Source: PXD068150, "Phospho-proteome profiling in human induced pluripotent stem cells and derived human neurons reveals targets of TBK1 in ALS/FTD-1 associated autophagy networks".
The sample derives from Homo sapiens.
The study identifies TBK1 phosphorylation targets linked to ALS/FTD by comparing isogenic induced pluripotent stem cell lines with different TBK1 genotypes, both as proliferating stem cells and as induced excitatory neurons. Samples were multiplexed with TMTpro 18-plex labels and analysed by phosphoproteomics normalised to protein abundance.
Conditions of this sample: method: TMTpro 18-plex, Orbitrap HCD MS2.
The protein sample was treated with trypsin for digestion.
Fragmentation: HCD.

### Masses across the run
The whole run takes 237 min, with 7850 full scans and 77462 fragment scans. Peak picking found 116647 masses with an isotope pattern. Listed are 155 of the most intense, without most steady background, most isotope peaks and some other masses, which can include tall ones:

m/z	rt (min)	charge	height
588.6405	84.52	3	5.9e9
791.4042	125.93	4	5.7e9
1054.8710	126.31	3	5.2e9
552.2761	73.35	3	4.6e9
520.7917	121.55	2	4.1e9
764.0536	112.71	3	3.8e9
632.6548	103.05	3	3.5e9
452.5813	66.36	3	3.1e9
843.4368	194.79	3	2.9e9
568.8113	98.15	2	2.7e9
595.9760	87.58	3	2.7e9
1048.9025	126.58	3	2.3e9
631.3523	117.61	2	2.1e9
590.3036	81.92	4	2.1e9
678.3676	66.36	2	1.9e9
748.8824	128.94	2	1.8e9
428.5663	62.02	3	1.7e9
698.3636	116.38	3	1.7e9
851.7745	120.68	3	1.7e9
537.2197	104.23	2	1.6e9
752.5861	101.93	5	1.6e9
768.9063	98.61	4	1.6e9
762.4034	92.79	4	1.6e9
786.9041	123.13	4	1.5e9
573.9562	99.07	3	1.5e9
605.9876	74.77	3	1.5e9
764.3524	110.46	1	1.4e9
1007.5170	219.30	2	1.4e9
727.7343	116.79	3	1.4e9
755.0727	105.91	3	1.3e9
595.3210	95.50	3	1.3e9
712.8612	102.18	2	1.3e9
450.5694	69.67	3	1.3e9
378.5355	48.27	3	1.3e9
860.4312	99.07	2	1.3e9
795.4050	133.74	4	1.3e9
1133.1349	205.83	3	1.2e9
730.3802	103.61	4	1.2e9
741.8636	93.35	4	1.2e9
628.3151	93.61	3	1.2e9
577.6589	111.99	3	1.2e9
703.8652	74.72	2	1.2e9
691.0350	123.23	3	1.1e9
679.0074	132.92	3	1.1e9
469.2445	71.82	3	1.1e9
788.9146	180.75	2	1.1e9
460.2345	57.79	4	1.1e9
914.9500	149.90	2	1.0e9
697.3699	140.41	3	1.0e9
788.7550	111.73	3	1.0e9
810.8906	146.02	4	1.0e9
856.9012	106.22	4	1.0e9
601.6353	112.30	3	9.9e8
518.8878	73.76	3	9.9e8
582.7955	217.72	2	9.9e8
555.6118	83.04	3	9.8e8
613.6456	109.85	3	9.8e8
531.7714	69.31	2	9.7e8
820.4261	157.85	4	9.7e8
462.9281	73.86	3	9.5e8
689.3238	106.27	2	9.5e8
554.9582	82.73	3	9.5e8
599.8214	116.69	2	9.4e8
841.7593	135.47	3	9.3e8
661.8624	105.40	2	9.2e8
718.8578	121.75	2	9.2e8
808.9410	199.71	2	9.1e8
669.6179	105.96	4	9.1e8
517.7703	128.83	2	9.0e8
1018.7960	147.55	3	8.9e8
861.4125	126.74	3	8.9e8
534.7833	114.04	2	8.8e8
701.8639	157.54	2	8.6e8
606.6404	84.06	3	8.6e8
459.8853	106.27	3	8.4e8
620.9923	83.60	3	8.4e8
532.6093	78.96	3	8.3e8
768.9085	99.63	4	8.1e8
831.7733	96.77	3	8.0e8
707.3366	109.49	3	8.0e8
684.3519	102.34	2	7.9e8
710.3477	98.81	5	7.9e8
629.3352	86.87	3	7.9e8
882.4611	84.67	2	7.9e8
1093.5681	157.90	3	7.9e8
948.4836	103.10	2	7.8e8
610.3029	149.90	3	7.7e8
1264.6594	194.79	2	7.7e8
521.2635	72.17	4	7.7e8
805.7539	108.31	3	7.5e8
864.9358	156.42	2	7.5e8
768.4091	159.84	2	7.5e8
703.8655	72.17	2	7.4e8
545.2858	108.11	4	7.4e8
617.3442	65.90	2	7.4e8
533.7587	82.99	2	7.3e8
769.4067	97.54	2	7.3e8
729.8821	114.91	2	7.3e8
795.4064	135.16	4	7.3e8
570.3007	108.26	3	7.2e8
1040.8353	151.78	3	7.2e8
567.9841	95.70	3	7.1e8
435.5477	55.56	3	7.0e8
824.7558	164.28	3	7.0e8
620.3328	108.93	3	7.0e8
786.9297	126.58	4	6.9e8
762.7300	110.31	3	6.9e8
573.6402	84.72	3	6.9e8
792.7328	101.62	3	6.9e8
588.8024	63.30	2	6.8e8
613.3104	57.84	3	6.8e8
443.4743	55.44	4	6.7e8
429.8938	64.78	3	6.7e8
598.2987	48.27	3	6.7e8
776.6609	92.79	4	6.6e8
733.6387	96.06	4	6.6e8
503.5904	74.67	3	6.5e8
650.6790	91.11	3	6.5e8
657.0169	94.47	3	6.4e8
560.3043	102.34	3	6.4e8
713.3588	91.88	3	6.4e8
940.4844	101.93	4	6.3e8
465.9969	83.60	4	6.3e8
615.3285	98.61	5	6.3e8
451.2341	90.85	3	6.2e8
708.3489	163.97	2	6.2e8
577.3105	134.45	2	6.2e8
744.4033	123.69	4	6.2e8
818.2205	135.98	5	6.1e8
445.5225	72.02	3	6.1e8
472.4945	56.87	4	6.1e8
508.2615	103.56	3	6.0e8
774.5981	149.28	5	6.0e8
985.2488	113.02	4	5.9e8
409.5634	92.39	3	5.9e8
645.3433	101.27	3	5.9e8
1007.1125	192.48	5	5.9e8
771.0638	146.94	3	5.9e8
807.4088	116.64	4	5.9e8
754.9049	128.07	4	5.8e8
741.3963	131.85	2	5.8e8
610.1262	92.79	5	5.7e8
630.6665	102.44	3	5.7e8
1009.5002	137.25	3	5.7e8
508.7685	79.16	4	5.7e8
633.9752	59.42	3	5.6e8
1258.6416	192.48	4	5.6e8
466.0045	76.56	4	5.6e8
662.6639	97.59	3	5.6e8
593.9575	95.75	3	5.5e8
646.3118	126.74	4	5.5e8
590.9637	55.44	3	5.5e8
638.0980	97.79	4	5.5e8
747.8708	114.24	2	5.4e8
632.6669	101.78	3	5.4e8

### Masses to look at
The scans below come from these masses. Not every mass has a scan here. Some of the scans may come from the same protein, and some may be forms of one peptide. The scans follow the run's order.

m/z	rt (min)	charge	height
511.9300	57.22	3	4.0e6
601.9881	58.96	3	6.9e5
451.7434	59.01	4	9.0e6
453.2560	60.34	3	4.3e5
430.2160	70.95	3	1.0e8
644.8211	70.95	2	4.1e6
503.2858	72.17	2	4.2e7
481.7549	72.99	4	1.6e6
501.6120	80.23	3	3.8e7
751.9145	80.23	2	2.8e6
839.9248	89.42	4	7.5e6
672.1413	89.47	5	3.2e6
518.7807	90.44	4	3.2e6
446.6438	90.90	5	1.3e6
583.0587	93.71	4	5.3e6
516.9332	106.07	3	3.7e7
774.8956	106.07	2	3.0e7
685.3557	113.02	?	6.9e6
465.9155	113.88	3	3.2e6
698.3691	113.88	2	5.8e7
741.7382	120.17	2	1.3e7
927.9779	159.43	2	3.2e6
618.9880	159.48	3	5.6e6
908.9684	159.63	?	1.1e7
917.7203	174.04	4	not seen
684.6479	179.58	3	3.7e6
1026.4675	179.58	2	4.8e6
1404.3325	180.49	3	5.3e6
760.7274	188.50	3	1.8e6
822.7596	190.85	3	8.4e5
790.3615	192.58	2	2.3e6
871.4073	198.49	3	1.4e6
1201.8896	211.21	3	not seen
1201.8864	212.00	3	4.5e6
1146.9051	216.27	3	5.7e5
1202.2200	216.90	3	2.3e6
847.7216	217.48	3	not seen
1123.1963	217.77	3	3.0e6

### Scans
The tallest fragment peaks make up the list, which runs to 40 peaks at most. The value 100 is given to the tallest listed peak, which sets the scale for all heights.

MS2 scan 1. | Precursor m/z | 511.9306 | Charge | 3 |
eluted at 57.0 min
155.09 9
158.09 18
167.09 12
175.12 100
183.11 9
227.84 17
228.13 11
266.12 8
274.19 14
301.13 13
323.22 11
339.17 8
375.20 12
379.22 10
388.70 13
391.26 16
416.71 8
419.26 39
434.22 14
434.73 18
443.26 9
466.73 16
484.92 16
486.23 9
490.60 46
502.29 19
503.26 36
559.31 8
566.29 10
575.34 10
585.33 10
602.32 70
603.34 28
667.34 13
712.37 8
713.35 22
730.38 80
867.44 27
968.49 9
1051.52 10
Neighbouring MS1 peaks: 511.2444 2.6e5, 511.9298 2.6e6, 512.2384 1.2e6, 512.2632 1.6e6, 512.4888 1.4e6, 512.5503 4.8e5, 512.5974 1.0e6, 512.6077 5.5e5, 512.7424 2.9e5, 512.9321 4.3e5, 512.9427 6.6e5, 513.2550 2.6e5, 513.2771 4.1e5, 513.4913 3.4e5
Peptide: (+304.21)-NM(+15.99)THQVQAER (confidence 0.99)
Protein: Serine/threonine-protein kinase greatwall (MASTL, Q96GX5)
Peak assignments:
  175.12 y1
  375.20 y3
  503.26 y4
  602.32 y5
  730.38 y6
  867.44 y7
  434.22 y7(2+)
  968.49 y8
  419.26 b1
  566.29 b2
  667.34 b3
  466.73 b5(2+)
  158.09 y1-NH3
  486.23 y4-NH3
  712.37 y6-H2O
  713.35 y6-NH3
  1051.52 y9-CH4SO
  502.29 b2-CH4SO
  603.34 b3-CH4SO
  391.26 a1
  490.60 parent-CH4SO(3+)
  228.13 int QV
  266.12 int HQ

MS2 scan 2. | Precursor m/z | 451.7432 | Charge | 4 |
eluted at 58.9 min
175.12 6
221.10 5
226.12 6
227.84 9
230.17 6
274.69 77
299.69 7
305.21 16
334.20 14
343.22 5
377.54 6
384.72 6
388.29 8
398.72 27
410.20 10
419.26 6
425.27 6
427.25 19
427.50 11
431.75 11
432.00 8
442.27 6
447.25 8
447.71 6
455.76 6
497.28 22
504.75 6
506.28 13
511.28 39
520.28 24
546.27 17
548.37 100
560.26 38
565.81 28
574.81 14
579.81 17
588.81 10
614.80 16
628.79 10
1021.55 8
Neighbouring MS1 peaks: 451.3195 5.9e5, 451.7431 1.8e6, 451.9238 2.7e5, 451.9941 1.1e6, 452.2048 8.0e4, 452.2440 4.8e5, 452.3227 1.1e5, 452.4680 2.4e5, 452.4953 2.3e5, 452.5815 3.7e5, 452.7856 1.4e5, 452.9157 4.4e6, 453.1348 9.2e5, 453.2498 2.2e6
Peptide: (+304.21)-HRS(+79.97)EPQHPK(+304.21) (confidence 0.99)
Protein: Pleckstrin homology domain-containing family A member 2 (PLEKHA2, Q9HB19)
Peak assignments:
  548.37 y2
  274.69 y2(2+)
  343.22 y3(2+)
  442.27 b1
  299.69 b2(2+)
  447.71 b4(2+)
  560.26 b6(2+)
  628.79 b7(2+)
  334.20 b3-H3PO4(2+)
  398.72 b4-H3PO4(2+)
  1021.55 b6-H3PO4
  511.28 b6-H3PO4(2+)
  579.81 b7-H3PO4(2+)
  427.25 parent-H3PO4(4+)
  226.12 int PQ
  305.21 whole tag
  427.50 parent-H3PO4(4+) iso1

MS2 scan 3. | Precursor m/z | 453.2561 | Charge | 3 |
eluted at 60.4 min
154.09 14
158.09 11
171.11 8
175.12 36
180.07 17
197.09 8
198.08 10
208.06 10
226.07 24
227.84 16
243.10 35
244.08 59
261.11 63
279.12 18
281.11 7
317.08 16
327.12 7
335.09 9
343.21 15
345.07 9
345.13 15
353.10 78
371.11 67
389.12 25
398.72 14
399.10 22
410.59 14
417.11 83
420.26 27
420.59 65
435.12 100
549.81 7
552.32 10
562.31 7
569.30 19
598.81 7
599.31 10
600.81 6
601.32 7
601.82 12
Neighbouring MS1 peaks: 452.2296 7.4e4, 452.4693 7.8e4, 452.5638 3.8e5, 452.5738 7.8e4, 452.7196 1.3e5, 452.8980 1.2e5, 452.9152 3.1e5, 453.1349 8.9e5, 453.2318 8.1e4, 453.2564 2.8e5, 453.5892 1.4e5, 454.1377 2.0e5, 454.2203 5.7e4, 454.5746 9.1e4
Peptide: (+304.21)-QEARPEPAR (confidence 0.90)
Protein: Double-stranded RNA-specific adenosine deaminase (ADAR, P55265)
Peak assignments:
  175.12 y1
  343.21 y3
  569.30 y5
  398.72 y7(2+)
  562.31 b2
  158.09 y1-NH3

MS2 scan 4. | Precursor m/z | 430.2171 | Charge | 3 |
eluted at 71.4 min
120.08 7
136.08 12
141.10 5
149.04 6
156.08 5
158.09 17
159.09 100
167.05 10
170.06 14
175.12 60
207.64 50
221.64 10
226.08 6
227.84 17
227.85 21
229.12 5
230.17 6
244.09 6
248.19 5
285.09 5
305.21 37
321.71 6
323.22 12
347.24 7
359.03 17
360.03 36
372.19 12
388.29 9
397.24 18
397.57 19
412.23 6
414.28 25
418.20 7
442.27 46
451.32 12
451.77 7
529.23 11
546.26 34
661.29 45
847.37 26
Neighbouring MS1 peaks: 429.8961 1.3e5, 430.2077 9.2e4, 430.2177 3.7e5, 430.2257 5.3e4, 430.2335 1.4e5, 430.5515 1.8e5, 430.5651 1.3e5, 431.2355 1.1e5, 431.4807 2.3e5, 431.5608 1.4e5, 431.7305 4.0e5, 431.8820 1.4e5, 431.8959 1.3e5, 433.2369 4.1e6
Peptide: (+304.21)-HWDQNER (confidence 0.99)
Protein: Amino acid transporter heavy chain SLC3A2 (SLC3A2, P08195)
Peak assignments:
  175.12 y1
  418.20 y3
  546.26 y4
  661.29 y5
  847.37 y6
  442.27 b1
  221.64 b1(2+)
  372.19 b3(2+)
  158.09 y1-NH3
  529.23 y4-NH3
  414.28 a1
  244.09 int DQ
  159.09 W immonium
  305.21 whole tag

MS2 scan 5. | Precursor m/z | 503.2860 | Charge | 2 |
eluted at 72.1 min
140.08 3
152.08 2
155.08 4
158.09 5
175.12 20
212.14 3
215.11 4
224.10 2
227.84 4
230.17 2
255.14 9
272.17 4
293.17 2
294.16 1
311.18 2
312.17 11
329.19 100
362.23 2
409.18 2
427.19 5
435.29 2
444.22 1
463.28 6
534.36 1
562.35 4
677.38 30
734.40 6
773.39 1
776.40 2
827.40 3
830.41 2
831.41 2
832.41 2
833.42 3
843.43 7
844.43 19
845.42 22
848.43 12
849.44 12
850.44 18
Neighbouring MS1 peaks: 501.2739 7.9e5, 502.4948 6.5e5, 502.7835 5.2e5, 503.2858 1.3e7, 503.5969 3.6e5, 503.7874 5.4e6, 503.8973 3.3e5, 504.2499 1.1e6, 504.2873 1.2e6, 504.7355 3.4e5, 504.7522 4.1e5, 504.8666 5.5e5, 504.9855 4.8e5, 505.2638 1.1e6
Peptide: (+304.21)-GTVDGPR (confidence 0.99)
Protein: Double-stranded RNA-specific adenosine deaminase (ADAR, P55265)
Peak assignments:
  175.12 y1
  272.17 y2
  329.19 y3
  444.22 y4
  362.23 b1
  463.28 b2
  562.35 b3
  677.38 b4
  734.40 b5
  158.09 y1-NH3
  255.14 y2-NH3
  311.18 y3-H2O
  312.17 y3-NH3
  427.19 y4-NH3
  435.29 a2
  534.36 a3
  155.08 int GP

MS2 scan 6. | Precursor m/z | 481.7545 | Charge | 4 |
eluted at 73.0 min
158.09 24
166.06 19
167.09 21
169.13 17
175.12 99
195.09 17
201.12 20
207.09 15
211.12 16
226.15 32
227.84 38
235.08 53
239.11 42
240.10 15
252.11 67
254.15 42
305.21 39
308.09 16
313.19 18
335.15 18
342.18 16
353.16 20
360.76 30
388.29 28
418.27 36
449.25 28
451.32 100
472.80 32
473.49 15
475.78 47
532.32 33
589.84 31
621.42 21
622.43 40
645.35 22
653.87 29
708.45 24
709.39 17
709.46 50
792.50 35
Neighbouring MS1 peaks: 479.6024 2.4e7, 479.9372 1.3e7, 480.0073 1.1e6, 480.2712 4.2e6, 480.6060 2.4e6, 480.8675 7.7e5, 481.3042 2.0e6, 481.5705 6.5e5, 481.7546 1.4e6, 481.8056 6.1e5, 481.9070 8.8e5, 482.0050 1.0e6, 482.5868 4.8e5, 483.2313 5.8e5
Peptide: NHTHQQDIDDLK(+304.21)R (confidence 0.99)
Protein: Protein max (MAX, P61244)
Peak assignments:
  175.12 y1
  360.76 y3(2+)
  418.27 y4(2+)
  475.78 y5(2+)
  532.32 y6(2+)
  589.84 y7(2+)
  653.87 y8(2+)
  252.11 b2
  353.16 b3
  158.09 y1-NH3
  645.35 y8-NH3(2+)
  709.39 y9-NH3(2+)
  235.08 b2-NH3
  335.15 b3-H2O
  211.12 int HT-CO
  239.11 int HT
  305.21 whole tag

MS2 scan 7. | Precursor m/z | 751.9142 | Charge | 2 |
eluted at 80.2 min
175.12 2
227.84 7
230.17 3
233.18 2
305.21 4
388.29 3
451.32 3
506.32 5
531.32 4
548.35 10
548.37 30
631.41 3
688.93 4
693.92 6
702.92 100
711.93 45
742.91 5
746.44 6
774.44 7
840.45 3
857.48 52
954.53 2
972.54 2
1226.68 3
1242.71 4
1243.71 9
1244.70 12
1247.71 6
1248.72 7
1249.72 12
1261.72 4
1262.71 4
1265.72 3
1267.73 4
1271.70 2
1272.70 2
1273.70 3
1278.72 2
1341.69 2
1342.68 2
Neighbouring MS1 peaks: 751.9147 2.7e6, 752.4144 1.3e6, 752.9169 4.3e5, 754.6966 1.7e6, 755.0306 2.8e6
Peptide: (+304.21)-SRPET(+79.97)PK(+304.21) (confidence 0.99)
Protein: Nipped-B-like protein (NIPBL, Q6KC79)
Peak assignments:
  451.32 y1
  548.37 y2
  548.35 b2
  774.44 b4
  631.41 y3-H3PO4
  531.32 b2-NH3
  857.48 b5-H3PO4
  954.53 b6-H3PO4
  746.44 a4
  702.92 parent-H3PO4(2+)
  742.91 parent-H2O(2+)
  305.21 whole tag

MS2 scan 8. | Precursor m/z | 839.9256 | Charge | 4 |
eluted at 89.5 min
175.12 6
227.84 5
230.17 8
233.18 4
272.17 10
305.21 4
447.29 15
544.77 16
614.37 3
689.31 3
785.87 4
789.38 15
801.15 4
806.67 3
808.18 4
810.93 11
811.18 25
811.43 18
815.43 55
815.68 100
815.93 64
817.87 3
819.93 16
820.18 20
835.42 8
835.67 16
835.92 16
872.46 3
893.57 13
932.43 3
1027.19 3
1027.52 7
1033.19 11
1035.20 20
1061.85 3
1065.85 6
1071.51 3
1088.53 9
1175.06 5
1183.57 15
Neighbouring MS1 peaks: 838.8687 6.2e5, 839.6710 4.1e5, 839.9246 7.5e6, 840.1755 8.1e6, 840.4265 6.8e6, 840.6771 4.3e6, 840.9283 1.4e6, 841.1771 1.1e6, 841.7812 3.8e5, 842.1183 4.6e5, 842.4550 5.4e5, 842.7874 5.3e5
Peptide: (+304.21)-K(+304.21)SS(+79.97)PSK(+304.21)ENESSDSEEEVSRPR (confidence 0.85)
Protein: Nipped-B-like protein (NIPBL, Q6KC79)
Peak assignments:
  175.12 y1
  272.17 y2
  614.37 y5
  872.46 y7
  1088.53 y9
  544.77 y9(2+)
  689.31 y12(2+)
  1183.57 y18(2+)
  789.38 y18(3+)
  1071.51 y9-NH3
  1175.06 y18-NH3(2+)
  893.57 b3-H3PO4
  447.29 b3-H3PO4(2+)
  815.43 parent-H3PO4(4+)
  835.42 parent-H2O(4+)
  835.67 parent-NH3(4+)
  305.21 whole tag
  815.68 parent-H3PO4(4+) iso1
  815.93 parent-H3PO4(4+) iso2
  835.92 parent-NH3(4+) iso1

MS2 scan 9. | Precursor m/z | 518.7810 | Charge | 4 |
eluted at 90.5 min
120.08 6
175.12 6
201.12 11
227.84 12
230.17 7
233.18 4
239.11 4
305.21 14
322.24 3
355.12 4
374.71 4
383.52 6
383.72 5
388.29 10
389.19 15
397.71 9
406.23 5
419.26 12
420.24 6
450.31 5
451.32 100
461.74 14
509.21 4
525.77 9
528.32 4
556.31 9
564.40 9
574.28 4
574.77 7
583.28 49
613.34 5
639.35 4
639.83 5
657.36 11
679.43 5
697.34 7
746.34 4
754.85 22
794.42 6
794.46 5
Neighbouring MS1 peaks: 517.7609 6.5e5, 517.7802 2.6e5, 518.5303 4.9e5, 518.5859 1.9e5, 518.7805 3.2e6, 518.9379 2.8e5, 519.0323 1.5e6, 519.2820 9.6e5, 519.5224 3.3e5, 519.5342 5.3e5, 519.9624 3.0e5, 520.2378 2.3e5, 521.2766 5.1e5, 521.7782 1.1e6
Peptide: (+304.21)-NHTHQQDIDDLK(+304.21) (confidence 0.99)
Protein: Protein max (MAX, P61244)
Peak assignments:
  451.32 y1
  564.40 y2
  679.43 y3
  794.46 y4
  419.26 b1
  556.31 b2
  657.36 b3
  794.42 b4
  397.71 b4(2+)
  461.74 b5(2+)
  525.77 b6(2+)
  583.28 b7(2+)
  389.19 b7(3+)
  639.83 b8(2+)
  697.34 b9(2+)
  754.85 b10(2+)
  639.35 b3-H2O
  574.28 b7-H2O(2+)
  574.77 b7-NH3(2+)
  746.34 b10-NH3(2+)
  528.32 a2
  239.11 int HT
  509.21 int HQQD
  305.21 whole tag

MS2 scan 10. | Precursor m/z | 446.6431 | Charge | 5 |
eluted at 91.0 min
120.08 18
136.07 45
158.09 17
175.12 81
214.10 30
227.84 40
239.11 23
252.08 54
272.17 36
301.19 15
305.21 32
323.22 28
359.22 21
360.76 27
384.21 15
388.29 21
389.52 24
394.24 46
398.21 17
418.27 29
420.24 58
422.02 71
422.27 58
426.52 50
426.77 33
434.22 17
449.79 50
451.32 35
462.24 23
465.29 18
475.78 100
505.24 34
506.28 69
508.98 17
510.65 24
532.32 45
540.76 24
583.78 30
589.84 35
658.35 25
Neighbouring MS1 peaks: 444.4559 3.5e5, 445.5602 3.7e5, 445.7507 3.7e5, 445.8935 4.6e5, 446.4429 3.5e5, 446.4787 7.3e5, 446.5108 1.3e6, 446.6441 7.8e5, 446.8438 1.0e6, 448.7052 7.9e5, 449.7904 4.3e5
Relative to scan 6, the neutral mass is about 305.19 Da heavier. The peaks in common include that scan's y1, y3(2+), y4(2+), y5(2+), y6(2+) and y7(2+). Moved by the same mass: scan 6's b3 to 658.35.
Peptide: (+304.21)-N(+0.98)HTHQQDIDDLK(+304.21)R (confidence 0.99)
Protein: Protein max (MAX, P61244)
Peak assignments:
  175.12 y1
  360.76 y3(2+)
  418.27 y4(2+)
  475.78 y5(2+)
  532.32 y6(2+)
  589.84 y7(2+)
  420.24 b1
  658.35 b3
  398.21 b4(2+)
  462.24 b5(2+)
  583.78 b7(2+)
  389.52 b7(3+)
  158.09 y1-NH3
  305.21 whole tag

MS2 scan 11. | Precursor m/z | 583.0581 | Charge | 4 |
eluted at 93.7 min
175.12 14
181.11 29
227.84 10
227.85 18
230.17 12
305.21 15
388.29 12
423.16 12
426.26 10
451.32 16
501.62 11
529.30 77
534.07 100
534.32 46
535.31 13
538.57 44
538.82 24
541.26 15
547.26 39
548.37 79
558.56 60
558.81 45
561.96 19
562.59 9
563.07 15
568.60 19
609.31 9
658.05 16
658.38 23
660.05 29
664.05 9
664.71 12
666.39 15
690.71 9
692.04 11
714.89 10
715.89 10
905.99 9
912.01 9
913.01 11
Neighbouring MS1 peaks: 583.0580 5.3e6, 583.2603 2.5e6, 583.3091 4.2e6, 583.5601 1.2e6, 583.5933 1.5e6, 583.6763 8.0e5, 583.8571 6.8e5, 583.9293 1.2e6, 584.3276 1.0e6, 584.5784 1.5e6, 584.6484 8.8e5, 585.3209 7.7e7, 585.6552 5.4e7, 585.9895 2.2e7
Peptide: (+304.21)-QK(+304.21)GES(+79.97)RPET(+79.97)PK(+304.21) (confidence 0.60)
Protein: Nipped-B-like protein (NIPBL, Q6KC79), if the peptide is right
Peak assignments:
  451.32 y1
  548.37 y2
  558.56 parent-H3PO4(4+)
  305.21 whole tag
  558.81 parent-H3PO4(4+) iso1

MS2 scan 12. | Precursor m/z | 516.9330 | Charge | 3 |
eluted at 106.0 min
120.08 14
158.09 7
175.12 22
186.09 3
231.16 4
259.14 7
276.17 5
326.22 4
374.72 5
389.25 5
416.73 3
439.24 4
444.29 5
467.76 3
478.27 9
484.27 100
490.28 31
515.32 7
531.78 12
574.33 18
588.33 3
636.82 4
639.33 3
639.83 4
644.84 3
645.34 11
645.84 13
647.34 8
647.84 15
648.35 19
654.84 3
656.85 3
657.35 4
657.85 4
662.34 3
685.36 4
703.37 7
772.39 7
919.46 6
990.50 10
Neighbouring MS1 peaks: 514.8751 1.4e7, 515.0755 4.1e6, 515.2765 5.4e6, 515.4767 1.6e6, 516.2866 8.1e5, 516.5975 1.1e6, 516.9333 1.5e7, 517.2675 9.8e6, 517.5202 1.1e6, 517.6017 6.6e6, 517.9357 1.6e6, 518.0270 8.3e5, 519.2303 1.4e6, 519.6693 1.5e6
Peptide: (+304.21)-RAFS(+79.97)EGQITR (confidence 0.99)
Protein: Cell division cycle-associated 7-like protein (CDCA7L, Q96GN5)
Peak assignments:
  175.12 y1
  276.17 y2
  389.25 y3
  574.33 y5
  703.37 y6
  231.16 b1(2+)
  158.09 y1-NH3
  259.14 y2-NH3
  685.36 y6-H2O
  772.39 y7-H3PO4
  919.46 y8-H3PO4
  990.50 y9-H3PO4
  515.32 b2-NH3
  374.72 b4-H3PO4(2+)
  439.24 b5-H3PO4(2+)
  467.76 b6-H3PO4(2+)
  531.78 b7-H3PO4(2+)
  588.33 b8-H3PO4(2+)
  484.27 parent-H3PO4(3+)
  186.09 int GQ
  120.08 F immonium

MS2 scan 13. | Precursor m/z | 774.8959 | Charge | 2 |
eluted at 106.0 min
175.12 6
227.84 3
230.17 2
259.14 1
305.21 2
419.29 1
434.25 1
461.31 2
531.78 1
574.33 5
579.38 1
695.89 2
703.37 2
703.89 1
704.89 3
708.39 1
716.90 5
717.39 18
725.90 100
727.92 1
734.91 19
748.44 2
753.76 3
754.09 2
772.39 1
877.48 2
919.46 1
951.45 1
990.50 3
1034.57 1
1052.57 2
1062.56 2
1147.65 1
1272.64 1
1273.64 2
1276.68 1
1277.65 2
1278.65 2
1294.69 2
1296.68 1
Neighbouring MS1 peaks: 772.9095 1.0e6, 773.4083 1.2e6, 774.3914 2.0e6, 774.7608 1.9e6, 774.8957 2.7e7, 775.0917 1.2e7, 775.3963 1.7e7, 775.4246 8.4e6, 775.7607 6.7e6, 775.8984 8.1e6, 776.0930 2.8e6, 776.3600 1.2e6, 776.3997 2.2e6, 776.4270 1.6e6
The same neutral mass as scan 12, in a different charge state and at about the same time. The peaks in common include that scan's y1, y5 and y6.
Peptide: (+304.21)-RAFS(+79.97)EGQITR (confidence 0.99)
Protein: Cell division cycle-associated 7-like protein (CDCA7L, Q96GN5)
Peak assignments:
  175.12 y1
  574.33 y5
  703.37 y6
  461.31 b1
  259.14 y2-NH3
  772.39 y7-H3PO4
  919.46 y8-H3PO4
  990.50 y9-H3PO4
  748.44 b4-H3PO4
  877.48 b5-H3PO4
  1062.56 b7-H3PO4
  531.78 b7-H3PO4(2+)
  725.90 parent-H3PO4(2+)
  305.21 whole tag

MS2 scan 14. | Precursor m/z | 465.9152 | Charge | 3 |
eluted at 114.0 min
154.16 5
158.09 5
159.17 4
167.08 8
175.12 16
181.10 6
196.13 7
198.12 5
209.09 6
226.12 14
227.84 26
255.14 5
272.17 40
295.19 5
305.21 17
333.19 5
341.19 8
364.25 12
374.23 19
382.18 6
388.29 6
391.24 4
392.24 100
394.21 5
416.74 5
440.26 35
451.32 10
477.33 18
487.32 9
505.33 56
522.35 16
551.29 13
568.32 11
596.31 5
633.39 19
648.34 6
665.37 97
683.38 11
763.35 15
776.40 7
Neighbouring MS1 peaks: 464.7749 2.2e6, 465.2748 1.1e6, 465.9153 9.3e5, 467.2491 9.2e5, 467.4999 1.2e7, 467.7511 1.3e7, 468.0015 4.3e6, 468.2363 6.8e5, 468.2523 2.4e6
Peptide: (+304.21)-SIQPQVS(+79.97)PR (confidence 0.99)
Protein: Growth factor receptor-bound protein 10 (GRB10, Q13322)
Peak assignments:
  175.12 y1
  272.17 y2
  763.35 y6
  382.18 y6(2+)
  392.24 b1
  505.33 b2
  633.39 b3
  158.09 y1-NH3
  255.14 y2-NH3
  341.19 y3-H3PO4
  440.26 y4-H3PO4
  568.32 y5-H3PO4
  665.37 y6-H3PO4
  333.19 y6-H3PO4(2+)
  487.32 b2-H2O
  364.25 a1
  477.33 a2
  198.12 int QP-CO
  226.12 int QP
  305.21 whole tag

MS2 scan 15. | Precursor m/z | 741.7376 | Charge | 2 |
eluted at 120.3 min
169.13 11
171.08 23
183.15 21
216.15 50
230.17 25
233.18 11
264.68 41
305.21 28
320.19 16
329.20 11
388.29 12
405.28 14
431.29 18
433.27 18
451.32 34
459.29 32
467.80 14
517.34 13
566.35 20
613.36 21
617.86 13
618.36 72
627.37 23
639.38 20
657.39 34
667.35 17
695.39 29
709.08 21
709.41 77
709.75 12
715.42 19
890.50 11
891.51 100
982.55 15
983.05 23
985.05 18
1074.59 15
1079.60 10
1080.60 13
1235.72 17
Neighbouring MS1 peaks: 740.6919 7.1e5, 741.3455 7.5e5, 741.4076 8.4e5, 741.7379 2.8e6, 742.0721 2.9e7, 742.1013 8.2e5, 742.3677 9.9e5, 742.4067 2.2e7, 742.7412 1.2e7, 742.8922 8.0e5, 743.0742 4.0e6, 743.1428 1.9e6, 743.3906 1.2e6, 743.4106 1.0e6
Peptide: unknown

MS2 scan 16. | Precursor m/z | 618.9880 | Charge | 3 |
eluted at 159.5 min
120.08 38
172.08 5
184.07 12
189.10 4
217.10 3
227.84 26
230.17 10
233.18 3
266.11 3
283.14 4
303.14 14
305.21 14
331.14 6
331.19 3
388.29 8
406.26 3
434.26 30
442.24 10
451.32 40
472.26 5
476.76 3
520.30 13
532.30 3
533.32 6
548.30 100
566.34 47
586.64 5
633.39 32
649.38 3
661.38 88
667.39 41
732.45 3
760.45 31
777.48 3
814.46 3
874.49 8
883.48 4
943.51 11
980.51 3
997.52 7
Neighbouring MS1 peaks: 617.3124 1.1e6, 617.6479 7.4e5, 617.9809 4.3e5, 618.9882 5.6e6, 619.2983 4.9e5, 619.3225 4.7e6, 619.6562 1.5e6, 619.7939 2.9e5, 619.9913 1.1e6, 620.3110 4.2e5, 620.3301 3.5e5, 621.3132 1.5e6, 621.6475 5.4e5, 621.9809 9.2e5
Peptide: (+304.21)-ENIVNS(+79.97)FTDK(+304.21) (confidence 0.99)
Protein: Serine/threonine-protein kinase greatwall (MASTL, Q96GX5)
Peak assignments:
  451.32 y1
  566.34 y2
  667.39 y3
  814.46 y4
  434.26 b1
  548.30 b2
  661.38 b3
  760.45 b4
  874.49 b5
  649.38 y3-H2O
  883.48 y5-H3PO4
  442.24 y5-H3PO4(2+)
  997.52 y6-H3PO4
  943.51 b6-H3PO4
  406.26 a1
  520.30 a2
  633.39 a3
  732.45 a4
  120.08 F immonium
  305.21 whole tag

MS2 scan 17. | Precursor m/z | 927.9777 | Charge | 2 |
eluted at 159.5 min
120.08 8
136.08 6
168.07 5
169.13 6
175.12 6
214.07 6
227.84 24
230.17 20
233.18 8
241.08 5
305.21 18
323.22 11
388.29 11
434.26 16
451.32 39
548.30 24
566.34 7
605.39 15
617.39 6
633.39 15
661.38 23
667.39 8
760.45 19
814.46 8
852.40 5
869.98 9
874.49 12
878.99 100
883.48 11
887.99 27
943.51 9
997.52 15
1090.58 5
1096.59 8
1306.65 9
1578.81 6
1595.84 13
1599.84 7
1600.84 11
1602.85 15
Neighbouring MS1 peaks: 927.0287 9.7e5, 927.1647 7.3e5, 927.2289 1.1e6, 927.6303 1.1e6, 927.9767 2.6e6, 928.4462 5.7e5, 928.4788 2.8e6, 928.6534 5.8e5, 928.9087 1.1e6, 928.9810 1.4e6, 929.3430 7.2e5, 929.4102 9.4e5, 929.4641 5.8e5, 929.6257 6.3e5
Same neutral mass as scan 16, in a different charge state and at about the same time. Recurring here: scan 16's b2, b3, b4, b5, y1, y2, y3 and y4.
Peptide: (+304.21)-ENIVNS(+79.97)FTDK(+304.21) (confidence 0.99)
Protein: Serine/threonine-protein kinase greatwall (MASTL, Q96GX5)
Peak assignments:
  451.32 y1
  566.34 y2
  667.39 y3
  814.46 y4
  434.26 b1
  548.30 b2
  661.38 b3
  760.45 b4
  874.49 b5
  883.48 y5-H3PO4
  997.52 y6-H3PO4
  1096.59 y7-H3PO4
  943.51 b6-H3PO4
  1090.58 b7-H3PO4
  1306.65 b9-H3PO4
  633.39 a3
  878.99 parent-H3PO4(2+)
  120.08 F immonium
  305.21 whole tag

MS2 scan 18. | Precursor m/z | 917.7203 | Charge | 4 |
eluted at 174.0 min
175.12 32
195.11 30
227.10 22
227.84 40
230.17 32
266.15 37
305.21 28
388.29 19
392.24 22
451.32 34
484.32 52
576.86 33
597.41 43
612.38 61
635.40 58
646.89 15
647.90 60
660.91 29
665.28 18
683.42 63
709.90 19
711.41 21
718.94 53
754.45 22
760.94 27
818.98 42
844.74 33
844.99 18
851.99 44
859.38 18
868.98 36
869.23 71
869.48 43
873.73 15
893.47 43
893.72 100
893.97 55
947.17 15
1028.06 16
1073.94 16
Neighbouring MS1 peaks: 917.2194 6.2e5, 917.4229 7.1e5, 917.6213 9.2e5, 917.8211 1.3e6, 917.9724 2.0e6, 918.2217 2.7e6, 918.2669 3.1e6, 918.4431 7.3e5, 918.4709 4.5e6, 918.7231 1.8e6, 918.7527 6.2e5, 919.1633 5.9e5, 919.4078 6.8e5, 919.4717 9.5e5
Peptide: unknown

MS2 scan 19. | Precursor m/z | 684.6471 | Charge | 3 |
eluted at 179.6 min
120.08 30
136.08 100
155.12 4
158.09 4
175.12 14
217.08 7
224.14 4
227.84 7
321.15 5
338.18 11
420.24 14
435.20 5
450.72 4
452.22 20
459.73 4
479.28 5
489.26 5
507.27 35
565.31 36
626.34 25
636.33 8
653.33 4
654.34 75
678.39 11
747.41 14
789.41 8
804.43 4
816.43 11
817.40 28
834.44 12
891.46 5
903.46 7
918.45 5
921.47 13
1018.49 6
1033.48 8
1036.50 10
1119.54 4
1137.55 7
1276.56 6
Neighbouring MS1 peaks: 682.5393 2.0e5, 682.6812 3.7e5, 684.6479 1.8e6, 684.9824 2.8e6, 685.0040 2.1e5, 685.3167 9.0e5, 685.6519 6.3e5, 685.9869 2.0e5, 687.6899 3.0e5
Peptide: (+304.21)-DSFYTDSSS(+79.97)ILNYR (confidence 0.90) / (+304.21)-DSFYTDSS(+79.97)SILNYR (confidence 0.05)
Same sequence; the site is what is uncertain.
Protein: Bridge-like lipid transfer protein family member 3B (BLTP3B, A0JNW5)
Peak assignments (first sequence):
  175.12 y1
  338.18 y2
  452.22 y3
  565.31 y4
  678.39 y5
  420.24 b1
  507.27 b2
  654.34 b3
  817.40 b4
  918.45 b5
  1033.48 b6
  158.09 y1-NH3
  321.15 y2-NH3
  435.20 y3-NH3
  747.41 y6-H3PO4
  834.44 y7-H3PO4
  921.47 y8-H3PO4
  1036.50 y9-H3PO4
  1137.55 y10-H3PO4
  489.26 b2-H2O
  636.33 b3-H2O
  1276.56 b9-H3PO4
  479.28 a2
  626.34 a3
  789.41 a4
  217.08 int TD
  120.08 F immonium
  136.08 Y immonium

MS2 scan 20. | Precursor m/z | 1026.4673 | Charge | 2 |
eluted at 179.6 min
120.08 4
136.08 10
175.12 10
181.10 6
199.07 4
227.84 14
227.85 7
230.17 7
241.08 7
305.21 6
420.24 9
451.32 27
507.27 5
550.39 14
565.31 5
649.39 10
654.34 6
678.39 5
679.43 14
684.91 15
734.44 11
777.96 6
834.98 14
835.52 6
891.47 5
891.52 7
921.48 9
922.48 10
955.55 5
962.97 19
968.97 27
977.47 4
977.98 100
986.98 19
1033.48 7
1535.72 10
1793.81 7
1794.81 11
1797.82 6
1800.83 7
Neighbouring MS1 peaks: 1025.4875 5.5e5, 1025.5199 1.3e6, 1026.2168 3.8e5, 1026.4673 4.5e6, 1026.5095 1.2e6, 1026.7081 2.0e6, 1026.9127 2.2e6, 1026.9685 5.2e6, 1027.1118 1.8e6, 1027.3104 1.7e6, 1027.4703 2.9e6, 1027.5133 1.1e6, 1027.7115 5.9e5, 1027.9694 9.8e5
Peptide: (+304.21)-DSFYTDS(+79.97)SSILNYR (confidence 0.40) / (+304.21)-DSFYTDSSS(+79.97)ILNYR (confidence 0.30) / (+304.21)-DSFYTDSS(+79.97)SILNYR (confidence 0.30)
Same sequence; the site is what is uncertain.
Protein: Bridge-like lipid transfer protein family member 3B (BLTP3B, A0JNW5)
Peak assignments (first sequence):
  175.12 y1
  565.31 y4
  678.39 y5
  420.24 b1
  507.27 b2
  654.34 b3
  1033.48 b6
  921.48 y8-H3PO4
  977.47 parent-H3PO4(2+)
  120.08 F immonium
  136.08 Y immonium
  305.21 whole tag
  922.48 y8-H3PO4 iso1

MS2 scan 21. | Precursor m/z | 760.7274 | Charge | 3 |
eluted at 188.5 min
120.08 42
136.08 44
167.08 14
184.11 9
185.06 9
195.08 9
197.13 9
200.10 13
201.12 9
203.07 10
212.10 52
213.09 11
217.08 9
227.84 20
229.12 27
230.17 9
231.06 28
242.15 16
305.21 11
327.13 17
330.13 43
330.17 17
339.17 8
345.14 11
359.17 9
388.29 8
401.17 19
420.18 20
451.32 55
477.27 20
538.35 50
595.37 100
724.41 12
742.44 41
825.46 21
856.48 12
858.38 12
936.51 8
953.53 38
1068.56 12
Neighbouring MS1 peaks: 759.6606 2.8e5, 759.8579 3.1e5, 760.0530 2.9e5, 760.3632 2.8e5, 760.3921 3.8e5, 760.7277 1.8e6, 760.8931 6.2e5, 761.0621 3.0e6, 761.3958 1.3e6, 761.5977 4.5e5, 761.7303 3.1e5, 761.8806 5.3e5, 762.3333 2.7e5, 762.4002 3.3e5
Peptide: DDVAQTDLLQIDPNFGSK(+304.21) (confidence 0.99)
Protein: Amino acid transporter heavy chain SLC3A2 (SLC3A2, P08195)
Peak assignments:
  451.32 y1
  538.35 y2
  595.37 y3
  742.44 y4
  856.48 y5
  953.53 y6
  477.27 y6(2+)
  1068.56 y7
  231.06 b2
  330.13 b3
  401.17 b4
  858.38 b8
  936.51 y6-NH3
  203.07 a2
  184.11 int PN-CO
  200.10 int AQ
  201.12 int DL-CO
  212.10 int PN
  213.09 int DP
  217.08 int TD
  229.12 int DL
  242.15 int LQ
  327.13 int DPN
  330.17 int TDL
  345.14 int QTD
  359.17 int PNF
  120.08 F immonium
  305.21 whole tag

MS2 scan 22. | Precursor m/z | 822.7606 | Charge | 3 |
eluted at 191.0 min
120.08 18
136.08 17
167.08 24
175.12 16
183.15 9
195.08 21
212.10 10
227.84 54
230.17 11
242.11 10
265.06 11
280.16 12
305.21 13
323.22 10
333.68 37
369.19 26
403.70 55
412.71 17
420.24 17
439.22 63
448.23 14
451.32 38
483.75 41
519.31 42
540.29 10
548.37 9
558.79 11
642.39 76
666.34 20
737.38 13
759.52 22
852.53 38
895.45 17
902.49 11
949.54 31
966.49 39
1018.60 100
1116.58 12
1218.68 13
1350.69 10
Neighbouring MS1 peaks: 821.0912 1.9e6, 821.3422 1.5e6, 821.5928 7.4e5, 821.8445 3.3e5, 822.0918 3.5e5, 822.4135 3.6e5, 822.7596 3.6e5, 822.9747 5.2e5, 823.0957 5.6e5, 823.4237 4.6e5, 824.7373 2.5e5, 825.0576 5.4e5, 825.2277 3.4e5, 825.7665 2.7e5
Peptide: (+304.21)-DVM(+15.99)ASAALAAEPS(+79.97)PLPGSLIR (confidence 0.99)
Protein: 40S small subunit processome assembly factor 1 (FSAF1, Q8NDD1)
Peak assignments:
  175.12 y1
  642.39 y6
  852.53 y8
  1116.58 y10
  558.79 y10(2+)
  420.24 b1
  519.31 b2
  666.34 b3
  737.38 b4
  895.45 b6
  966.49 b7
  1350.69 b11
  1018.60 y10-H3PO4
  1218.68 y12-H3PO4
  902.49 b7-CH4SO
  242.11 int PGS
  265.06 int PS(+79.97)
  305.21 whole tag

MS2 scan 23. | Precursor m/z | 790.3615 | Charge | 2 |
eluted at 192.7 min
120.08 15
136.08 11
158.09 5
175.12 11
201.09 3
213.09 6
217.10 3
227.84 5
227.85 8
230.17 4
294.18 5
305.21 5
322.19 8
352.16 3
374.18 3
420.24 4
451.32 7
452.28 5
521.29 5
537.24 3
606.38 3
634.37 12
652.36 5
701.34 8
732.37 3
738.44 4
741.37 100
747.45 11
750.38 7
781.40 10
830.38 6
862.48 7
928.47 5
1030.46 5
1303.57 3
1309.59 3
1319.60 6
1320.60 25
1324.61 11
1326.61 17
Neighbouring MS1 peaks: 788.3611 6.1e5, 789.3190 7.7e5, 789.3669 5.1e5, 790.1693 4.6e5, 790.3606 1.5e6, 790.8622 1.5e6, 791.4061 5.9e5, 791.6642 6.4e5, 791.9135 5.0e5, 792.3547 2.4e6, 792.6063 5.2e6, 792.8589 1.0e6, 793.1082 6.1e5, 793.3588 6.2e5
Peptide: (+304.21)-FAEEFYS(+79.97)FR (confidence 0.99)
Protein: Cell division cycle-associated 7-like protein (CDCA7L, Q96GN5)
Peak assignments:
  175.12 y1
  322.19 y2
  452.28 b1
  652.36 b3
  781.40 b4
  928.47 b5
  158.09 y1-NH3
  701.34 y5-H3PO4
  830.38 y6-H3PO4
  1030.46 y8-H3PO4
  741.37 parent-H3PO4(2+)
  201.09 int AE
  120.08 F immonium
  136.08 Y immonium
  305.21 whole tag

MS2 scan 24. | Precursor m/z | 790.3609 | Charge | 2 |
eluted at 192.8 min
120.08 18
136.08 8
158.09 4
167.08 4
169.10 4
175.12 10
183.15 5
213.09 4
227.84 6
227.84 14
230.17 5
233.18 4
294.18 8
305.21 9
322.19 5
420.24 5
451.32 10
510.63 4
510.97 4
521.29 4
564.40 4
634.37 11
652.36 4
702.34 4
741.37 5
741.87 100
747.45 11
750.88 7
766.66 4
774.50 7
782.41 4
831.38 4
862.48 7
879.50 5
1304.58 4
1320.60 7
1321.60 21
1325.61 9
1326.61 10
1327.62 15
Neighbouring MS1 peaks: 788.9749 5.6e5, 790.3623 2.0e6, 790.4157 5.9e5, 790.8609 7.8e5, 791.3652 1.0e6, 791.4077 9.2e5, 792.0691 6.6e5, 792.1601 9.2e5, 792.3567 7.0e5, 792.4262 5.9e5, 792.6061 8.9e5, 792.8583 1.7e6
Same precursor as scan 23 and at about the same time. The peaks in common include that scan's b3, y1 and y2.
Peptide: (+304.21)-FAEEFYS(+79.97)FR (confidence 0.65) / (+304.21)-FAEEFY(+79.97)SFR (confidence 0.25)
Same sequence; the site is what is uncertain.
Protein: Cell division cycle-associated 7-like protein (CDCA7L, Q96GN5)
Peak assignments (first sequence):
  175.12 y1
  322.19 y2
  652.36 b3
  158.09 y1-NH3
  741.37 parent-H3PO4(2+)
  120.08 F immonium
  136.08 Y immonium
  305.21 whole tag

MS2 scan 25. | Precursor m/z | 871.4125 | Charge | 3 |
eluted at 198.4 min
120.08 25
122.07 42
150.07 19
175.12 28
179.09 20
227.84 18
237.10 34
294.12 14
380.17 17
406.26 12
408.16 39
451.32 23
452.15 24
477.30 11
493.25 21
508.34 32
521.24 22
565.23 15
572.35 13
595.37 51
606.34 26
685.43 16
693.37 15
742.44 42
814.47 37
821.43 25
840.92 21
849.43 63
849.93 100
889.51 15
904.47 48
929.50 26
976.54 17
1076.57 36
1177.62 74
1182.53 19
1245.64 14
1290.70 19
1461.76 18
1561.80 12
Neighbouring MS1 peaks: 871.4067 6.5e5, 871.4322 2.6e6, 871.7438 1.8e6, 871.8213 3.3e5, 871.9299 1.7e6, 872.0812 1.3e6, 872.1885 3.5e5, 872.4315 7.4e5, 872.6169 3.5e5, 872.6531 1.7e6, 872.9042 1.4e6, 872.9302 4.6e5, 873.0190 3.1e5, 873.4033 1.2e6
Peptide: (+304.21)-TAESQT(+79.97)PT(+79.97)PSATSFFSGK(+304.21) (confidence 0.85) / (+304.21)-TAESQT(+79.97)PTPS(+79.97)ATSFFSGK(+304.21) (confidence 0.10)
Same sequence; the site is what is uncertain.
Protein: Double-stranded RNA-specific adenosine deaminase (ADAR, P55265)
Peak assignments (first sequence):
  451.32 y1
  508.34 y2
  595.37 y3
  742.44 y4
  889.51 y5
  976.54 y6
  406.26 b1
  477.30 b2
  606.34 b3
  693.37 b4
  821.43 b5
  904.47 b6-H3PO4
  1182.53 b8-H3PO4
  120.08 F immonium

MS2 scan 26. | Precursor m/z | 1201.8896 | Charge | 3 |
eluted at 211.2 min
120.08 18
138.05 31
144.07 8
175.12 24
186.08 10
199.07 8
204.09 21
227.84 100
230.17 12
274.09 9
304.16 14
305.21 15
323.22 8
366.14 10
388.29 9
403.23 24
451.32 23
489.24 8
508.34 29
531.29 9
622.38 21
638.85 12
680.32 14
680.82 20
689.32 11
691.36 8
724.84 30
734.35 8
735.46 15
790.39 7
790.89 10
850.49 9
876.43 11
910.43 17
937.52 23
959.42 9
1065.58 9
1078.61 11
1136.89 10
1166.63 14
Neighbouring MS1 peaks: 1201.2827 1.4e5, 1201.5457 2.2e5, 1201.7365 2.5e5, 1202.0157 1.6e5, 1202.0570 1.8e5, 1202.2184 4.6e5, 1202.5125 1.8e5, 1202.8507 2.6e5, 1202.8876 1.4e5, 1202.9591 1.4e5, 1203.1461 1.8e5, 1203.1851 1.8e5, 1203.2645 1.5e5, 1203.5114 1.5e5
Peptide: (+304.21)-RIFIEDT(+79.97)DS(+79.97)ETEDFAGFTQSDLNGK(+304.21) (confidence 0.45) / (+304.21)-RIFIEDT(+79.97)DSET(+79.97)EDFAGFTQSDLNGK(+304.21) (confidence 0.35) / (+304.21)-RIFIEDTDS(+79.97)ET(+79.97)EDFAGFTQSDLNGK(+304.21) (confidence 0.05)
Same sequence; the site is what is uncertain.
Protein: Cell division cycle-associated 7-like protein (CDCA7L, Q96GN5)
Peak assignments (first sequence):
  451.32 y1
  508.34 y2
  622.38 y3
  735.46 y4
  850.49 y5
  937.52 y6
  1065.58 y7
  1166.63 y8
  1078.61 b6
  638.85 b8-H3PO4(2+)
  959.42 b13-H3PO4(2+)
  120.08 F immonium
  305.21 whole tag

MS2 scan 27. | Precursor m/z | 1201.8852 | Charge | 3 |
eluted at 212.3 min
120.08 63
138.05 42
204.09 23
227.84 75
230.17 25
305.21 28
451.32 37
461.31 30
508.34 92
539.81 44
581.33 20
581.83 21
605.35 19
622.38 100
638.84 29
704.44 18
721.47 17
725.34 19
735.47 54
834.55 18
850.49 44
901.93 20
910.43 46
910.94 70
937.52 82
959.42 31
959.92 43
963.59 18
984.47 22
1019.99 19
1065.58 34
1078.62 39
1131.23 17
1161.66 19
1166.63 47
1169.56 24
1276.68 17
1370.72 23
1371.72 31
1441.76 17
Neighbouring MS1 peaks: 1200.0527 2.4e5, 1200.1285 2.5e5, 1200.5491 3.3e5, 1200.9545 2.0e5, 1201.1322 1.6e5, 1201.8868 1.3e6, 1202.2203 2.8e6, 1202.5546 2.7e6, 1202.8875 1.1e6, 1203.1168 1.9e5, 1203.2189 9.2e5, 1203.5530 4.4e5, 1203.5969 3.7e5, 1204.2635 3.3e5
Peptide: (+304.21)-RIFIEDT(+79.97)DS(+79.97)ETEDFAGFTQSDLNGK(+304.21) (confidence 0.55) / (+304.21)-RIFIEDT(+79.97)DSET(+79.97)EDFAGFTQSDLNGK(+304.21) (confidence 0.40)
Same sequence; the site is what is uncertain.
Protein: Cell division cycle-associated 7-like protein (CDCA7L, Q96GN5)
Peak assignments (first sequence):
  451.32 y1
  508.34 y2
  622.38 y3
  735.47 y4
  850.49 y5
  937.52 y6
  1065.58 y7
  1166.63 y8
  1370.72 y10
  1441.76 y11
  461.31 b1
  721.47 b3
  834.55 b4
  963.59 b5
  1078.62 b6
  539.81 b6(2+)
  605.35 y3-NH3
  704.44 b3-NH3
  1161.66 b7-H3PO4
  581.33 b7-H3PO4(2+)
  1276.68 b8-H3PO4
  638.84 b8-H3PO4(2+)
  959.42 b13-H3PO4(2+)
  120.08 F immonium
  305.21 whole tag
  581.83 b7-H3PO4(2+) iso1
  959.92 b13-H3PO4(2+) iso1
  1371.72 y10 iso1

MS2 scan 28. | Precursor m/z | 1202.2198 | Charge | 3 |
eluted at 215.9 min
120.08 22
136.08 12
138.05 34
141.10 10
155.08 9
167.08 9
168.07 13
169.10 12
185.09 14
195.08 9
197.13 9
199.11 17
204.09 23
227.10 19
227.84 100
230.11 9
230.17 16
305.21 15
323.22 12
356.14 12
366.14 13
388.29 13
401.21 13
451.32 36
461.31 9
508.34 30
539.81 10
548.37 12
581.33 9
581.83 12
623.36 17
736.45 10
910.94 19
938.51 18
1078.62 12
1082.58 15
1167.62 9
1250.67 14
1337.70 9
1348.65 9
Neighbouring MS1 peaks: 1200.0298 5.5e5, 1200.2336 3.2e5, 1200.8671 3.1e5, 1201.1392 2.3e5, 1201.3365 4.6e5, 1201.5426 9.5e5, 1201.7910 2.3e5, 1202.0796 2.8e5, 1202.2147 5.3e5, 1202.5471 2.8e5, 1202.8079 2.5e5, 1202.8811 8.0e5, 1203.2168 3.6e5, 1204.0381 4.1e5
Peptide: (+304.21)-RIFIEDT(+79.97)DSETEDFAGFT(+79.97)QSDLN(+0.98)GK(+304.21) (confidence 0.90)
Protein: Cell division cycle-associated 7-like protein (CDCA7L, Q96GN5)
Peak assignments:
  451.32 y1
  508.34 y2
  623.36 y3
  736.45 y4
  938.51 y6
  461.31 b1
  1078.62 b6
  539.81 b6(2+)
  581.33 b7-H3PO4(2+)
  120.08 F immonium
  305.21 whole tag
  581.83 b7-H3PO4(2+) iso1

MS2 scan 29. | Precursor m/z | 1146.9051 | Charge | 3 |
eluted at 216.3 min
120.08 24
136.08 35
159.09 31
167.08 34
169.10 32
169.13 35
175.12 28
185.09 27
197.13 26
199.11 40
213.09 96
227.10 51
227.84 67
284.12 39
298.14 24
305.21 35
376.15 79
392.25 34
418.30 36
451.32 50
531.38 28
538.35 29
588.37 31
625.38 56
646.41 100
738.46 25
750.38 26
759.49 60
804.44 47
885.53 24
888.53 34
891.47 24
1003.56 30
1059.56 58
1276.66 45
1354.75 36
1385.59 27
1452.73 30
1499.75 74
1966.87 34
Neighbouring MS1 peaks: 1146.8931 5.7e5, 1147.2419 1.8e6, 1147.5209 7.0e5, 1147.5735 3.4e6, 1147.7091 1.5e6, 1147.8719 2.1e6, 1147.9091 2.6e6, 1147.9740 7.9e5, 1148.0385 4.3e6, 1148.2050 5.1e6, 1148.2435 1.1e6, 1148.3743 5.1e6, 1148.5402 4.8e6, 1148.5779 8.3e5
Peptide: (+304.21)-SPVSESVS(+79.97)PVVPDYLPTENGDFLSSK(+304.21) (confidence 0.90)
Protein: Bridge-like lipid transfer protein family member 3B (BLTP3B, A0JNW5)
Peak assignments:
  451.32 y1
  538.35 y2
  625.38 y3
  738.46 y4
  885.53 y5
  392.25 b1
  588.37 b3
  804.44 b5
  891.47 b6
  1452.73 b11
  1059.56 b8-H3PO4
  1354.75 b11-H3PO4
  376.15 int PDY
  120.08 F immonium
  136.08 Y immonium
  305.21 whole tag

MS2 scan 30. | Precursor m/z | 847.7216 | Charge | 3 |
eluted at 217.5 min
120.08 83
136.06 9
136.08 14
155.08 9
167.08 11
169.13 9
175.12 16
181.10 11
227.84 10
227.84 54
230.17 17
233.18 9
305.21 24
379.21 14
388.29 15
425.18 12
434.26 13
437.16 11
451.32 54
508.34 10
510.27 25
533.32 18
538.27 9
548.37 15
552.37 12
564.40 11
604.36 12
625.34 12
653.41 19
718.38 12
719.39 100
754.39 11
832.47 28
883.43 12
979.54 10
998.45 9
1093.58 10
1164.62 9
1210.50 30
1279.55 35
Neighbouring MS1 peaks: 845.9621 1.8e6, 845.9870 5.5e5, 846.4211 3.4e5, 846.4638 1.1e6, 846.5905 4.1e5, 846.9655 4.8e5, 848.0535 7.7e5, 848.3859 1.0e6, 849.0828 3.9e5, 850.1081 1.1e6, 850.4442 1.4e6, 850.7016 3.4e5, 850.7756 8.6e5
Peptide: (+304.21)-EVADIFNAPS(+79.97)DDEEFVGFR (confidence 0.99)
Protein: Cell division cycle-associated 7-like protein (CDCA7L, Q96GN5)
Peak assignments:
  175.12 y1
  379.21 y3
  625.34 y5
  754.39 y6
  883.43 y7
  998.45 y8
  434.26 b1
  533.32 b2
  604.36 b3
  719.39 b4
  832.47 b5
  979.54 b6
  1093.58 b7
  1164.62 b8
  1279.55 y11-H3PO4
  120.08 F immonium
  305.21 whole tag

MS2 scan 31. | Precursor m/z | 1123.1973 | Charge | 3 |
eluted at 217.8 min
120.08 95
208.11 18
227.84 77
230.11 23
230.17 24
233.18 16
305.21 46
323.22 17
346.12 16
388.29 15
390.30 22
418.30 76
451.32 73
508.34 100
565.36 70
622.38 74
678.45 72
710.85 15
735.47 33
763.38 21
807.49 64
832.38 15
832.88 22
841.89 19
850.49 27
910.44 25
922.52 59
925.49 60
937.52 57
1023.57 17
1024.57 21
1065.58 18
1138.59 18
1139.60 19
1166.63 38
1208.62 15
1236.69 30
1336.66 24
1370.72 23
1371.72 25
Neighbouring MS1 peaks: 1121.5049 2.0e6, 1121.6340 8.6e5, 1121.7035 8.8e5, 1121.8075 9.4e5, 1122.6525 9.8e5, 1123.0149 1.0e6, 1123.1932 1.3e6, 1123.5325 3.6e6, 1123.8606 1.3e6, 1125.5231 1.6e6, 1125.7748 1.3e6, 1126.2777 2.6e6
Peptide: (+304.21)-IFIEDTDS(+79.97)ETEDFAGFTQSDLNGK(+304.21) (confidence 0.90) / (+304.21)-IFIEDTDSET(+79.97)EDFAGFTQSDLNGK(+304.21) (confidence 0.10)
Same sequence; the site is what is uncertain.
Protein: Cell division cycle-associated 7-like protein (CDCA7L, Q96GN5)
Peak assignments (first sequence):
  451.32 y1
  508.34 y2
  622.38 y3
  735.47 y4
  850.49 y5
  937.52 y6
  1065.58 y7
  1166.63 y8
  1370.72 y10
  418.30 b1
  565.36 b2
  678.45 b3
  807.49 b4
  922.52 b5
  1023.57 b6
  1138.59 b7
  1336.66 b9-H3PO4
  390.30 a1
  230.11 int TQ
  346.12 int EDT
  120.08 F immonium
  305.21 whole tag
  1024.57 b6 iso1
  1139.60 b7 iso1
  1371.72 y10 iso1

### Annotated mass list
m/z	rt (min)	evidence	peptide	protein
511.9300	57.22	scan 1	(+304.21)-NM(+15.99)THQVQAER	MASTL
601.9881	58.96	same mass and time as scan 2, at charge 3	(+304.21)-HRS(+79.97)EPQHPK(+304.21)	PLEKHA2
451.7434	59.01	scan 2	(+304.21)-HRS(+79.97)EPQHPK(+304.21)	PLEKHA2
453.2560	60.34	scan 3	(+304.21)-QEARPEPAR	ADAR
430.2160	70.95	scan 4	(+304.21)-HWDQNER	SLC3A2
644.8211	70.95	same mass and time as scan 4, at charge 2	(+304.21)-HWDQNER	SLC3A2
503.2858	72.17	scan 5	(+304.21)-GTVDGPR	ADAR
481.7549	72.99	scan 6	NHTHQQDIDDLK(+304.21)R	MAX
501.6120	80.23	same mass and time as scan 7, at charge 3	(+304.21)-SRPET(+79.97)PK(+304.21)	NIPBL
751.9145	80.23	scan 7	(+304.21)-SRPET(+79.97)PK(+304.21)	NIPBL
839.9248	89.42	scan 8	(+304.21)-K(+304.21)SS(+79.97)PSK(+304.21)ENESSDSEEEVSRPR	NIPBL
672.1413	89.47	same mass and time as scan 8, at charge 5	(+304.21)-K(+304.21)SS(+79.97)PSK(+304.21)ENESSDSEEEVSRPR	NIPBL
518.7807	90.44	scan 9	(+304.21)-NHTHQQDIDDLK(+304.21)	MAX
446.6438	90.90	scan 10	(+304.21)-N(+0.98)HTHQQDIDDLK(+304.21)R	MAX
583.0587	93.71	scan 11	(+304.21)-QK(+304.21)GES(+79.97)RPET(+79.97)PK(+304.21) (uncertain)	NIPBL, if the peptide is right
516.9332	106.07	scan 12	(+304.21)-RAFS(+79.97)EGQITR	CDCA7L
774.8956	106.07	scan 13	(+304.21)-RAFS(+79.97)EGQITR	CDCA7L
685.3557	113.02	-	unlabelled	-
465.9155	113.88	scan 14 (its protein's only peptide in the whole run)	(+304.21)-SIQPQVS(+79.97)PR	GRB10 (rests on one peptide)
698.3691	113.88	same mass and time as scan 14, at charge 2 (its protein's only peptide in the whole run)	(+304.21)-SIQPQVS(+79.97)PR	GRB10 (rests on one peptide)
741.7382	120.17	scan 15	unlabelled	-
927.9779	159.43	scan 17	(+304.21)-ENIVNS(+79.97)FTDK(+304.21)	MASTL
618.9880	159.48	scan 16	(+304.21)-ENIVNS(+79.97)FTDK(+304.21)	MASTL
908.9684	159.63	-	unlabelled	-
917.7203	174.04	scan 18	unlabelled	-
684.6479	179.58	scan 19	(+304.21)-DSFYTDSSS(+79.97)ILNYR (site uncertain)	BLTP3B
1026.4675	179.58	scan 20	(+304.21)-DSFYTDS(+79.97)SSILNYR (site uncertain)	BLTP3B
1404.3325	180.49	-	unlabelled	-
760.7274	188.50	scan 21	DDVAQTDLLQIDPNFGSK(+304.21)	SLC3A2
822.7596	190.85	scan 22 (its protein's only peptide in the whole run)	(+304.21)-DVM(+15.99)ASAALAAEPS(+79.97)PLPGSLIR	FSAF1 (rests on one peptide)
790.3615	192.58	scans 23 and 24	(+304.21)-FAEEFYS(+79.97)FR	CDCA7L
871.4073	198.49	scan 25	(+304.21)-TAESQT(+79.97)PT(+79.97)PSATSFFSGK(+304.21) (site uncertain)	ADAR
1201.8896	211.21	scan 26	(+304.21)-RIFIEDT(+79.97)DS(+79.97)ETEDFAGFTQSDLNGK(+304.21) (site uncertain)	CDCA7L
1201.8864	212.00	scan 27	(+304.21)-RIFIEDT(+79.97)DS(+79.97)ETEDFAGFTQSDLNGK(+304.21) (site uncertain)	CDCA7L
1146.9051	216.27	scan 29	(+304.21)-SPVSESVS(+79.97)PVVPDYLPTENGDFLSSK(+304.21)	BLTP3B
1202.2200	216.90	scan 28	(+304.21)-RIFIEDT(+79.97)DSETEDFAGFT(+79.97)QSDLN(+0.98)GK(+304.21)	CDCA7L
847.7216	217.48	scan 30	(+304.21)-EVADIFNAPS(+79.97)DDEEFVGFR	CDCA7L
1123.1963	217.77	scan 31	(+304.21)-IFIEDTDS(+79.97)ETEDFAGFTQSDLNGK(+304.21) (site uncertain)	CDCA7L

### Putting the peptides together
- Scans 1, 16 and 17: 2 peptides of Serine/threonine-protein kinase greatwall (MASTL, Q96GX5). These scans cover residues 73-82 and 507-516 of its 879 residues.
- Scans 3, 5 and 25: 3 peptides of Double-stranded RNA-specific adenosine deaminase (ADAR, P55265). These scans cover residues 423-431, 596-613 and 1144-1150 of its 1226 residues.
- Scans 4 and 21: 2 peptides of Amino acid transporter heavy chain SLC3A2 (SLC3A2, P08195). These scans cover residues 270-287 and 556-562 of its 630 residues.
- Scans 6, 9 and 10: 2 peptides of Protein max (MAX, P61244). These scans cover residues 78-90 of its 160 residues.
- Scans 7 and 8: 2 peptides of Nipped-B-like protein (NIPBL, Q6KC79). These scans cover residues 698-704 and 2481-2501 of its 2804 residues. Scan 11 may belong here too.
- Scans 12, 13, 23, 24, 26, 27, 28, 30 and 31: 5 peptides of Cell division cycle-associated 7-like protein (CDCA7L, Q96GN5). These scans cover residues 12-30, 71-95, 258-267 and 293-301 of its 454 residues.
- Scans 19, 20 and 29: 2 peptides of Bridge-like lipid transfer protein family member 3B (BLTP3B, A0JNW5). These scans cover residues 884-909 and 1001-1014 of its 1464 residues.